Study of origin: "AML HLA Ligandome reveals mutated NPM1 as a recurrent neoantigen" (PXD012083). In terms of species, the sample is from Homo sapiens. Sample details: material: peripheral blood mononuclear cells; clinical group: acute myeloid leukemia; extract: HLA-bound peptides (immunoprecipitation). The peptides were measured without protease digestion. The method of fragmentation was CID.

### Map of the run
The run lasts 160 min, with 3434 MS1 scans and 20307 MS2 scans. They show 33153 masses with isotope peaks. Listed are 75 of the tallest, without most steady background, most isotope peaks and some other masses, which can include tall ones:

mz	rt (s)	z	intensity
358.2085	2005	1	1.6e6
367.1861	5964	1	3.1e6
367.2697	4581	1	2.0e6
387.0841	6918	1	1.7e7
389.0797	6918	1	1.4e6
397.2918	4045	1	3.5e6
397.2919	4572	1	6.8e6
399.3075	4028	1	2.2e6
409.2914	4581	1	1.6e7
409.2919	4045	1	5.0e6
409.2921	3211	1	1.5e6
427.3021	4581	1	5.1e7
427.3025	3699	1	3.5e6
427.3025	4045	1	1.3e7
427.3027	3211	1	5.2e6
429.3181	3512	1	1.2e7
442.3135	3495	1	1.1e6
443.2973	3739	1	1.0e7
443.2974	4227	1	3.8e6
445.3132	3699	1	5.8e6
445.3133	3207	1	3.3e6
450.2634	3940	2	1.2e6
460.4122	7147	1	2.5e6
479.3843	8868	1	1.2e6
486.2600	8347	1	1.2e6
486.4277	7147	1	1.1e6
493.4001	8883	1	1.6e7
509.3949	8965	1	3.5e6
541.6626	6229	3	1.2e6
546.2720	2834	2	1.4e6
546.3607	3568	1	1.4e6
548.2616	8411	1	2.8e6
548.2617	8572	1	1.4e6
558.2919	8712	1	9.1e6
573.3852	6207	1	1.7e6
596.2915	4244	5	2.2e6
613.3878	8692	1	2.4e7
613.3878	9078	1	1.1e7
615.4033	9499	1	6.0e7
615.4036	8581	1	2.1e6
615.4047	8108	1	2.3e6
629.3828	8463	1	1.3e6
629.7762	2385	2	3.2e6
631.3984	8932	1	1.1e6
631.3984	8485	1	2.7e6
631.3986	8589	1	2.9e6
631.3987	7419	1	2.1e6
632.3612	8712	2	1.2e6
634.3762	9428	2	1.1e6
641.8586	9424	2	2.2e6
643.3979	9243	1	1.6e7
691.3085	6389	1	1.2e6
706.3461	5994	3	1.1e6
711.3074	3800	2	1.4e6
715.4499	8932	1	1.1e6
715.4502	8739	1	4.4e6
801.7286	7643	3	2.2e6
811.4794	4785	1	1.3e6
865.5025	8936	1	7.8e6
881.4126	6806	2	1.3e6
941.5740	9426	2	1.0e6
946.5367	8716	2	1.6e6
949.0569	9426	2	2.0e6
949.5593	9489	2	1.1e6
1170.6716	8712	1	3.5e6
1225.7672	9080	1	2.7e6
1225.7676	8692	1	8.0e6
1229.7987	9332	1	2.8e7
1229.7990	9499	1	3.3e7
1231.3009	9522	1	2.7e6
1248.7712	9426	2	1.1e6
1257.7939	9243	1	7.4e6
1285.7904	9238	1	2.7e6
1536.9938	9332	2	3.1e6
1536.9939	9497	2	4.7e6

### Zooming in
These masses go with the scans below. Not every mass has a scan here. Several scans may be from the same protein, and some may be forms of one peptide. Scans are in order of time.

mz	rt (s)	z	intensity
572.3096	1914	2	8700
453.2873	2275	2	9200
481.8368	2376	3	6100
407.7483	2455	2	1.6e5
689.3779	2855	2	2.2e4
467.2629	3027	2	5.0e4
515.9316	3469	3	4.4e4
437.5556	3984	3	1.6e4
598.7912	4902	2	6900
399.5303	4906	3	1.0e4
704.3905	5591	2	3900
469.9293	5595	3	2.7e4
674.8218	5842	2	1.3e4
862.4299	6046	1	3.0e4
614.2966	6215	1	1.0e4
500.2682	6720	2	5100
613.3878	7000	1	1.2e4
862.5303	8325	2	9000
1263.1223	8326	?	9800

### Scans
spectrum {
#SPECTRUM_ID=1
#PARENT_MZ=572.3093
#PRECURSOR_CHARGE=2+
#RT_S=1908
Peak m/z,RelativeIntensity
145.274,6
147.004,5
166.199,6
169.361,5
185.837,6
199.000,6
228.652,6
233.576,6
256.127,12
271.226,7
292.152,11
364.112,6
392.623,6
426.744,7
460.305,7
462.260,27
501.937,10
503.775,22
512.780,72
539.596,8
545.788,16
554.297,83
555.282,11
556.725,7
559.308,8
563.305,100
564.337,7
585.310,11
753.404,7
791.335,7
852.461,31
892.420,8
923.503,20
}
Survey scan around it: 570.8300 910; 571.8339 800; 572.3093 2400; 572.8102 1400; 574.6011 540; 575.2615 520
Peaks accounted for: 292.152 y_3 +ATT | 462.260 y_5 +AV | 559.308 y_6 +P | 585.310 b_5 | 753.404 b_7 +PA | 852.461 b_8 +V | 426.744 b_8^2+ | 923.503 b_9 +A | 512.780 b_10^2+ +T | 503.775 b_10-H2O^2+ | 563.305 precursor-H2O^2+
Best match: QRTQAPAVATT
Assignment confidence: 99%
From: Small ribosomal subunit protein uS5 (RPS2, P15880)

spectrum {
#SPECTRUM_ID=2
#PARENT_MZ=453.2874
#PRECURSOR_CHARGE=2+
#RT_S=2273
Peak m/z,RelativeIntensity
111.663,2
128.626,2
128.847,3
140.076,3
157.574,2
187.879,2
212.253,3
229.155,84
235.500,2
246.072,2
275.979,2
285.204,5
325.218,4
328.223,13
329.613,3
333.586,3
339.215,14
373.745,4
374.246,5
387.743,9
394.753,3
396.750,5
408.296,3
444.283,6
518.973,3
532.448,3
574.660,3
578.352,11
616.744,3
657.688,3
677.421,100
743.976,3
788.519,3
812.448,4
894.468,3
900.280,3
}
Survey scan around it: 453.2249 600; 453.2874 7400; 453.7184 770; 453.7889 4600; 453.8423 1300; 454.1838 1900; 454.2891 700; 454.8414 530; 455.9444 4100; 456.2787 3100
Peaks accounted for: 229.155 y_2 +PL | 328.223 y_3 +V | 285.204 b_2 +RK | 578.352 b_5 +HGV | 677.421 b_6 +V | 339.215 b_6^2+ | 387.743 b_7^2+ +P | 444.283 precursor-H2O^2+
Best match: RKHGVVPL
Assignment confidence: 85%
From: Large ribosomal subunit protein eL21 (RPL21, P46778)

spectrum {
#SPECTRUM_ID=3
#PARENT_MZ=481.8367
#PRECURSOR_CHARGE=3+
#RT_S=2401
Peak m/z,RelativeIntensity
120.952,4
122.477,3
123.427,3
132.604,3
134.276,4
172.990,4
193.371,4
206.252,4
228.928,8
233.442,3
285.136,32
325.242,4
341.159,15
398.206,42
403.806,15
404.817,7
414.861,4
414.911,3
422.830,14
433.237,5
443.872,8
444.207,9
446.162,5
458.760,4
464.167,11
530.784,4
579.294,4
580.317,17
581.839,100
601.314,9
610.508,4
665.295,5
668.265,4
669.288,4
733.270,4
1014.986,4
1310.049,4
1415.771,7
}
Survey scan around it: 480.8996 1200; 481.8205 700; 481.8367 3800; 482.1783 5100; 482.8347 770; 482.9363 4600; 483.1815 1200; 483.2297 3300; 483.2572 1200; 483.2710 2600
Peaks accounted for: no ion series assigned
Best match: not identified

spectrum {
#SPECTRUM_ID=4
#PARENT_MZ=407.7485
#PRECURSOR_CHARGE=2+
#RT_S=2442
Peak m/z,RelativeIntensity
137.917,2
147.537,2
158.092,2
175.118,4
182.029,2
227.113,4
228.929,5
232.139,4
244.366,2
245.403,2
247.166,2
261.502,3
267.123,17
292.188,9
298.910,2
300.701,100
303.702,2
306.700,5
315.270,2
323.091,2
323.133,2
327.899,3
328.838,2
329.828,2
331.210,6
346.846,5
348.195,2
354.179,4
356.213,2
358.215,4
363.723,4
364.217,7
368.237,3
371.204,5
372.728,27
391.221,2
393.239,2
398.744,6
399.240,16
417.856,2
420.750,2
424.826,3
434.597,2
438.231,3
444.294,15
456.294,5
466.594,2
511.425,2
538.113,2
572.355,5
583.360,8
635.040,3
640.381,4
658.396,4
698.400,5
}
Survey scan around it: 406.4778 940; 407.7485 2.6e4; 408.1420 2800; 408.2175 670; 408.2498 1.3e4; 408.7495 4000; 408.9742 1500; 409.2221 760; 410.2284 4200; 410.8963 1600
Peaks accounted for: 175.118 y_1 +R | 232.139 y_2 +G | 444.294 y_4 +VI | 658.396 y_6 +VD | 371.204 b_3 +RVD | 583.360 b_5 +VI | 640.381 b_6 +G | 158.092 y_1-NH3 | 354.179 b_3-NH3 | 398.744 precursor-H2O^2+ | 399.240 precursor-NH3^2+
Best match: RVDVIGR
Assignment confidence: 60%

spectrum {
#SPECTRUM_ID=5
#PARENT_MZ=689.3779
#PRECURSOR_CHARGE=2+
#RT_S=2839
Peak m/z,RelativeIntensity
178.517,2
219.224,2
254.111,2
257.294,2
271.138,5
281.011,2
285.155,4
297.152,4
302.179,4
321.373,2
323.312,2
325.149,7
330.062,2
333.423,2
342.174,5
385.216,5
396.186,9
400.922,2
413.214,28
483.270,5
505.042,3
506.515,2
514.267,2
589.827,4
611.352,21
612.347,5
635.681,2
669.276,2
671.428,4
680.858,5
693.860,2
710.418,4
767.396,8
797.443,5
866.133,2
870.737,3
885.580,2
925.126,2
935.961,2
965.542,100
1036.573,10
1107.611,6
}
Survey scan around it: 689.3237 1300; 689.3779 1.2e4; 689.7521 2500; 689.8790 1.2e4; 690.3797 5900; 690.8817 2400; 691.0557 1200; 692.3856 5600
Peaks accounted for: 611.352 y_6 | 710.418 y_7 +V | 797.443 y_8 +S | 965.542 y_10 +PA | 483.270 y_10^2+ | 1036.573 y_11 +A | 1107.611 y_12 +A | 589.827 y_13^2+ +A | 271.138 b_3 +AQA | 342.174 b_4 +A | 413.214 b_5 +A | 767.396 b_9 | 254.111 b_3-NH3 | 325.149 b_4-NH3 | 396.186 b_5-NH3 | 385.216 a_5 | 680.858 precursor-NH3^2+ | 297.152 internal-PAQ
Best match: AQAAAPASVPAQAPK
Assignment confidence: 99%
From: Large ribosomal subunit protein eL29 (RPL29, P47914)

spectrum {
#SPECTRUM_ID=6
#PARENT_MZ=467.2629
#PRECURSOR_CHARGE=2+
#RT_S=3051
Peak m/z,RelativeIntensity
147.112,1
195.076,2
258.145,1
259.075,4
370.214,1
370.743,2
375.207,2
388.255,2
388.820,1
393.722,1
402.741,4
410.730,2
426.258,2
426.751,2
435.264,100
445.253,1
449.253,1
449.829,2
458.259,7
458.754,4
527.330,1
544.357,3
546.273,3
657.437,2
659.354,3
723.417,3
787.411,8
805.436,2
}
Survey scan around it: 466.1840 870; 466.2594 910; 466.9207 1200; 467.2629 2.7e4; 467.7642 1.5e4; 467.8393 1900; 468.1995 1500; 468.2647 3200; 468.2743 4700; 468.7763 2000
Peaks accounted for: 147.112 y_1 +K | 388.255 y_4 +AAV | 544.357 y_5 +R | 657.437 y_6 +L | 402.741 y_7^2+ +M(+15.99) | 546.273 b_4 | 787.411 b_7 +AAV | 527.330 y_5-NH3 | 370.743 y_7-CH4SO^2+ | 259.075 b_2-H2O | 723.417 b_7-CH4SO | 435.264 precursor-CH4SO^2+ | 458.259 precursor-H2O^2+ | 458.754 precursor-NH3^2+
Best match: EM(+15.99)LRAAVK
Assignment confidence: 99%
From: BPTF-associated chromatin complex component 1 (BACC1, Q8IXM2)

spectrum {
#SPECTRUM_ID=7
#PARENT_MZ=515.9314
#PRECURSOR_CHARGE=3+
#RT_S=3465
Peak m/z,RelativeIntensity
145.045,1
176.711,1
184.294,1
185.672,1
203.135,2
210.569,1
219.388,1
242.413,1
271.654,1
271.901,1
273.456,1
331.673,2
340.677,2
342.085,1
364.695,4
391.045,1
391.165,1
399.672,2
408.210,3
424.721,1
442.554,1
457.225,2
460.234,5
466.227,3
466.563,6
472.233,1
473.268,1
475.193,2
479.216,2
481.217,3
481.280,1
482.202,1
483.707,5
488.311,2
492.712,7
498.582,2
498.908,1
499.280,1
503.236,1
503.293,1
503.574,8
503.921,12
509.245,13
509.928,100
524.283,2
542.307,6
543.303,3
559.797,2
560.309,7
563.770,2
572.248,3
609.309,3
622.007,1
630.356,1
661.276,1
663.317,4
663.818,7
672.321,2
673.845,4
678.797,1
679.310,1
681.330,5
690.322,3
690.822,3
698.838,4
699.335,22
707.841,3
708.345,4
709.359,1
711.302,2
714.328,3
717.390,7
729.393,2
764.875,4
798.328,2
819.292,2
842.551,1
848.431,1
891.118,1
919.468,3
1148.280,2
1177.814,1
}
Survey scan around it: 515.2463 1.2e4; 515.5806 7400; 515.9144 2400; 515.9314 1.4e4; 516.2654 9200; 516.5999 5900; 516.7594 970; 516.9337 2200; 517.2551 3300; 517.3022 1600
Peaks accounted for: 203.135 y_2 +AI | 630.356 y_6 | 717.390 y_7 +S | 848.431 y_8 +M | 424.721 y_8^2+ | 919.468 y_9 +A | 460.234 y_9^2+ | 524.283 y_10^2+ +K | 559.797 y_11^2+ +A | 673.845 y_13^2+ +NN | 709.359 y_14^2+ +A | 672.321 b_13^2+ | 707.841 b_14^2+ +A | 271.654 y_5-NH3^2+ | 481.217 b_5-H2O | 482.202 b_5-NH3 | 609.309 b_6-H2O | 681.330 b_7-NH3 | 340.677 b_7-H2O^2+ | 563.770 b_11-NH3^2+ | 663.317 b_13-H2O^2+ | 663.818 b_13-NH3^2+ | 698.838 b_14-H2O^2+ | 699.335 b_14-NH3^2+ | 509.928 precursor-H2O^3+ | 708.345 b_14^2+ iso1
Best match: QANNAKAMSARAEAI
Assignment confidence: 99%
From: Large ribosomal subunit protein eL29 (RPL29, P47914)

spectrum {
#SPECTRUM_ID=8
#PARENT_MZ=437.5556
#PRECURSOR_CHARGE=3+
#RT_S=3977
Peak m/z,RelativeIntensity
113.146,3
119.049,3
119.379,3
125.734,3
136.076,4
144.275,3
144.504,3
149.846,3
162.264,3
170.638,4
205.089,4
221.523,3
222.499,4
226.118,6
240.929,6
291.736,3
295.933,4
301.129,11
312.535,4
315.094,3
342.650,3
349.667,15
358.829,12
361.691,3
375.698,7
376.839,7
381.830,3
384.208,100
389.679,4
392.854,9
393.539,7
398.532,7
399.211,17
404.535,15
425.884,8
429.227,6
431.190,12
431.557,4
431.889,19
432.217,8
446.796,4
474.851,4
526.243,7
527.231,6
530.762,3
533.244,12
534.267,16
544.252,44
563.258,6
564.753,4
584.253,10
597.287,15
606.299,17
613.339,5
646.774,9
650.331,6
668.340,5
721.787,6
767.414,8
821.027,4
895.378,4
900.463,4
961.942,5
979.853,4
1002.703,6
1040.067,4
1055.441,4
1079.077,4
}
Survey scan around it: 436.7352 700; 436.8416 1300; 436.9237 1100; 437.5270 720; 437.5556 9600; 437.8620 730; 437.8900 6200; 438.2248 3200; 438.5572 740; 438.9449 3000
Peaks accounted for: 613.339 y_5 | 767.414 y_7 +PG | 384.208 y_7^2+ | 534.267 y_9^2+ +YH | 399.211 y_10^3+ +K | 544.252 b_4 | 349.667 b_6^2+ +PG | 431.190 b_7^2+ +Y | 533.244 b_9^2+ +FG | 597.287 b_10^2+ +K | 375.698 y_7-NH3^2+ | 226.118 b_2-H2O | 526.243 b_4-H2O | 527.231 b_4-NH3 | 431.557 precursor-H2O^3+ | 431.889 precursor-NH3^3+ | 301.129 internal-YH | 429.227 internal-KYH | 650.331 internal-PGYFGK | 136.076 Y immonium
Best match: DKYHPGYFGKV
Assignment confidence: 99%
From: Large ribosomal subunit protein uL15 (RPL27A, P46776)

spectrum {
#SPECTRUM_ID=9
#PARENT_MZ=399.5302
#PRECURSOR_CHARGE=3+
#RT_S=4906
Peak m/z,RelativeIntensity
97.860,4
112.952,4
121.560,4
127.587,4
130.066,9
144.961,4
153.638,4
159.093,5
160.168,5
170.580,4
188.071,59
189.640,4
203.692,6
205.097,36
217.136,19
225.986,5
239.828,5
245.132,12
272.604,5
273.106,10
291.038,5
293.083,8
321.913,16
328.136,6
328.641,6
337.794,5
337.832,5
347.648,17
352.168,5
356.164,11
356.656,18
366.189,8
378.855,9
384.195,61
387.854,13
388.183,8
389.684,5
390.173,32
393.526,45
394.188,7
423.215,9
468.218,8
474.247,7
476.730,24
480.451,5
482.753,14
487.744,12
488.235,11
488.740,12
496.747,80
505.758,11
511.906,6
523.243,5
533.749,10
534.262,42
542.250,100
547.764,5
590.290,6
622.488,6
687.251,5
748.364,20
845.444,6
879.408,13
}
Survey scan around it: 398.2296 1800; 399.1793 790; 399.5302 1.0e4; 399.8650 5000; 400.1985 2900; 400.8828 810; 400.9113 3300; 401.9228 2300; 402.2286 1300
Peaks accounted for: 205.097 y_1 +W | 352.168 y_2 +F | 476.730 y_7^2+ | 542.250 y_8^2+ +M | 245.132 b_2 +IM | 366.189 b_6^2+ | 423.215 b_7^2+ +N | 496.747 b_8^2+ +F | 468.218 y_7-NH3^2+ | 487.744 b_8-H2O^2+ | 488.235 b_8-NH3^2+ | 217.136 a_2 | 393.526 precursor-H2O^3+ | 159.093 W immonium | 488.740 b_8-NH3^2+ iso1
Best match: IMKDKDNFW
Assignment confidence: 99%
From: Actin-related protein 2 (ACTR2, P61160)

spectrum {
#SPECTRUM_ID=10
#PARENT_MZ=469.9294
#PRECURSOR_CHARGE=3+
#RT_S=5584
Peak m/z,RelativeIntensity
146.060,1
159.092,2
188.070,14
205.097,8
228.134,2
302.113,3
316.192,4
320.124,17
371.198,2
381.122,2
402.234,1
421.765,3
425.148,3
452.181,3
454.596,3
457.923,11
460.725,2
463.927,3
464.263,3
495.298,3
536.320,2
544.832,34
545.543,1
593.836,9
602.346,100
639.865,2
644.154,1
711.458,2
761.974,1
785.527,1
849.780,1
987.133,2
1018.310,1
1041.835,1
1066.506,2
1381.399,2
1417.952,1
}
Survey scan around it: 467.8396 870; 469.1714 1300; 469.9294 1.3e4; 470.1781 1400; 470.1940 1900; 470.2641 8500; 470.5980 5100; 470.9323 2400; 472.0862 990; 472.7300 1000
Peaks accounted for: 205.097 y_1 +W | 320.124 y_2 +D | 421.765 b_7^2+ | 495.298 b_8^2+ +F | 544.832 b_9^2+ +V | 602.346 b_10^2+ +D | 302.113 y_2-H2O | 536.320 b_9-NH3^2+ | 593.836 b_10-NH3^2+ | 463.927 precursor-H2O^3+ | 159.092 W immonium | 464.263 precursor-H2O^3+ iso1
Best match: KTKRSIQFVDW
Assignment confidence: 90%
From: Tubulin alpha-1B chain (TUBA1B, P68363) (or a close relative)

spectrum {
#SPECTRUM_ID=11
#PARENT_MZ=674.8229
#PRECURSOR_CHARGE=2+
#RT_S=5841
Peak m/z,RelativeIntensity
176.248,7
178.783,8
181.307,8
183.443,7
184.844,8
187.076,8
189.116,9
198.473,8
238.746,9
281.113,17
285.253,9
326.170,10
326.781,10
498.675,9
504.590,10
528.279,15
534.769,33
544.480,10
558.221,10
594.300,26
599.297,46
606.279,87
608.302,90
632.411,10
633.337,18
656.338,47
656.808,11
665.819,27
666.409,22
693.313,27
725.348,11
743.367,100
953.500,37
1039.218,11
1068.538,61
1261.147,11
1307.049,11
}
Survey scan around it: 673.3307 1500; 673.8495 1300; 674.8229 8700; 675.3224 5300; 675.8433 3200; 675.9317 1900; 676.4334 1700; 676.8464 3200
Peaks accounted for: 281.113 y_2 +FD | 606.279 y_5 +PLD | 693.313 y_6 +S | 528.279 b_4 | 656.338 b_6 +GA | 743.367 b_7 +S | 953.500 b_9 +PL | 1068.538 b_10 +D | 534.769 b_10^2+ | 608.302 b_11^2+ +F | 725.348 b_7-H2O | 599.297 b_11-H2O^2+ | 665.819 precursor-H2O^2+ | 326.170 internal-PLD
Best match: LREEGASPLDFD
Assignment confidence: 98%
From: Vesicle-fusing ATPase (NSF, P46459)

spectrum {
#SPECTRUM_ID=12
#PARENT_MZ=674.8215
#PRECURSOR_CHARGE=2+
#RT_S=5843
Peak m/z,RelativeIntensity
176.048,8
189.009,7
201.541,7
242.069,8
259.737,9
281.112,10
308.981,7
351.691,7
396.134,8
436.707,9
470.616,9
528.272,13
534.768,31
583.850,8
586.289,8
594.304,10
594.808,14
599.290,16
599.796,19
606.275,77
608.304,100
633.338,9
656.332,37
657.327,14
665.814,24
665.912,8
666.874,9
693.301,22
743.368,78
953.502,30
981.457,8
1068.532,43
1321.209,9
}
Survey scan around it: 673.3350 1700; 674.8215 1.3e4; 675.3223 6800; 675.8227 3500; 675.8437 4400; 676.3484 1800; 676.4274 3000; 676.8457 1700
The same precursor as scan 11 and at about the same time. Recurring here: that scan's b_7, b_9, b_10, b_10^2+, b_11^2+, y_2, y_5 and y_6.
Peaks accounted for: 281.112 y_2 +FD | 396.134 y_3 +D | 606.275 y_5 +PL | 693.301 y_6 +S | 528.272 b_4 | 656.332 b_6 +GA | 743.368 b_7 +S | 953.502 b_9 +PL | 1068.532 b_10 +D | 534.768 b_10^2+ | 608.304 b_11^2+ +F | 599.290 b_11-H2O^2+ | 599.796 b_11-NH3^2+ | 665.814 precursor-H2O^2+
Best match: LREEGASPLDFD
Assignment confidence: 98%
From: Vesicle-fusing ATPase (NSF, P46459)

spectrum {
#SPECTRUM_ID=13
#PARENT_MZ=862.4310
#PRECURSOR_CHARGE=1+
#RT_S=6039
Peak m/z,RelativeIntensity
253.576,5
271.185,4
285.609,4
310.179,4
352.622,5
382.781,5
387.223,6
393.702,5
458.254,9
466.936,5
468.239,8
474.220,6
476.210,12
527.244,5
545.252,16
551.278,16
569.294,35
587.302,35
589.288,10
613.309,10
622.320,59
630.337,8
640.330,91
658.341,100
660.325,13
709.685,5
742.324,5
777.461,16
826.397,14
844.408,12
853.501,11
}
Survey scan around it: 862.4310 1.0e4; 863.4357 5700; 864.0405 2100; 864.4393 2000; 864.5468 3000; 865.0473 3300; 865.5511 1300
Peaks accounted for: 476.210 y_4 | 589.288 y_5 +I | 660.325 y_6 +A | 387.223 b_4 | 458.254 b_5 +A | 587.302 b_6 +E | 658.341 b_7 +A | 569.294 b_6-H2O | 640.330 b_7-H2O | 630.337 a_7 | 844.408 precursor-H2O
Best match: TTAIAEAW
Assignment confidence: 99%
From: Tubulin alpha-1B chain (TUBA1B, P68363) (or a close relative)

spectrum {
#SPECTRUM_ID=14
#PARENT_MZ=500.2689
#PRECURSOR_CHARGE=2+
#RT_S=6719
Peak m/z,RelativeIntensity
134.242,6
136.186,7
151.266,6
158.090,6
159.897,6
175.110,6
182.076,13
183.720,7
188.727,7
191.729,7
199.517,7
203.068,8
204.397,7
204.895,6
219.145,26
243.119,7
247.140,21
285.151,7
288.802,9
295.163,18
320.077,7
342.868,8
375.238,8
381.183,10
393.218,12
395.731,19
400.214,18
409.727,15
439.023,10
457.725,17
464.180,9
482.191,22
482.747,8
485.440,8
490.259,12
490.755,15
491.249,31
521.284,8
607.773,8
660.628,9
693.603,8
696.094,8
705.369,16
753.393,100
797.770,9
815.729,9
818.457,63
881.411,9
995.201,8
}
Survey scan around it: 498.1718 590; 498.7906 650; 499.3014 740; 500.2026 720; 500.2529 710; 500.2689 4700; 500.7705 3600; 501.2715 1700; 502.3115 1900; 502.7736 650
Peaks accounted for: 295.163 y_2 +LY | 753.393 y_6 | 247.140 b_2 +VF | 375.238 b_3 +K | 705.369 b_6 +SGW | 818.457 b_7 +L | 409.727 b_7^2+ | 219.145 a_2
Best match: VFKSGWLY
Assignment confidence: 85%
From: Dedicator of cytokinesis protein 10 (DOCK10, Q96BY6)

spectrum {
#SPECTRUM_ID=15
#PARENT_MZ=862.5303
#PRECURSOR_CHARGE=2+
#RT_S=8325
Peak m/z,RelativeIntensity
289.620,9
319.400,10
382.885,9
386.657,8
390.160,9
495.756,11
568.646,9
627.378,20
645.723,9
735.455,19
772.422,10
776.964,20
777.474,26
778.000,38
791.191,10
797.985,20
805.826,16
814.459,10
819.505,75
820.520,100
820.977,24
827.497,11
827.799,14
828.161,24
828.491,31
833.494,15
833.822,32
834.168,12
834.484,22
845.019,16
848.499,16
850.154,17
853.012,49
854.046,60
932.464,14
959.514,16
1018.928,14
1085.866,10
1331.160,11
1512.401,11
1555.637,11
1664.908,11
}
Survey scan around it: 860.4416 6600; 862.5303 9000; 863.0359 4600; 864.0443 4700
Peaks accounted for: no ion series assigned
Best match: no reliable match

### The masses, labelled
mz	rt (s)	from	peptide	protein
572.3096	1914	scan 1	QRTQAPAVATT	RPS2
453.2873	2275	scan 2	RKHGVVPL	RPL21
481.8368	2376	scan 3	unassigned	-
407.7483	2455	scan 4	RVDVIGR (uncertain)	-
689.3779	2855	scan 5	AQAAAPASVPAQAPK	RPL29
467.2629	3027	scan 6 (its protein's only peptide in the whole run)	EM(+15.99)LRAAVK	BACC1 (rests on one peptide)
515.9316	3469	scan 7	QANNAKAMSARAEAI	RPL29
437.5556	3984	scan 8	DKYHPGYFGKV	RPL27A
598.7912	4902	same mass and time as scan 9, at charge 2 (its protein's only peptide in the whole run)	IMKDKDNFW	ACTR2 (rests on one peptide)
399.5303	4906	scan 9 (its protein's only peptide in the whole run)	IMKDKDNFW	ACTR2 (rests on one peptide)
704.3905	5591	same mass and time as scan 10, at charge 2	KTKRSIQFVDW	TUBA1B (or a close relative)
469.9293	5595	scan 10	KTKRSIQFVDW	TUBA1B (or a close relative)
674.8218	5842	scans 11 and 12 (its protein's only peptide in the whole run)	LREEGASPLDFD	NSF (rests on one peptide)
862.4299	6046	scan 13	TTAIAEAW	TUBA1B (or a close relative)
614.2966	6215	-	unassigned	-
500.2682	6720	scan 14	VFKSGWLY	DOCK10
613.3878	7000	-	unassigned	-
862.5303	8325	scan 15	unassigned	-
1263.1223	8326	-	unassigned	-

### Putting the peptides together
- Scans 5 and 7: 2 peptides of Large ribosomal subunit protein eL29 (RPL29, P47914). These scans cover residues 58-72 and 135-149 of its 159 residues.
- Scans 10 and 13: 2 peptides of Tubulin alpha-1B chain (TUBA1B, P68363). These scans cover residues 336-346 and 381-388 of its 451 residues. Each could also come from a close relative.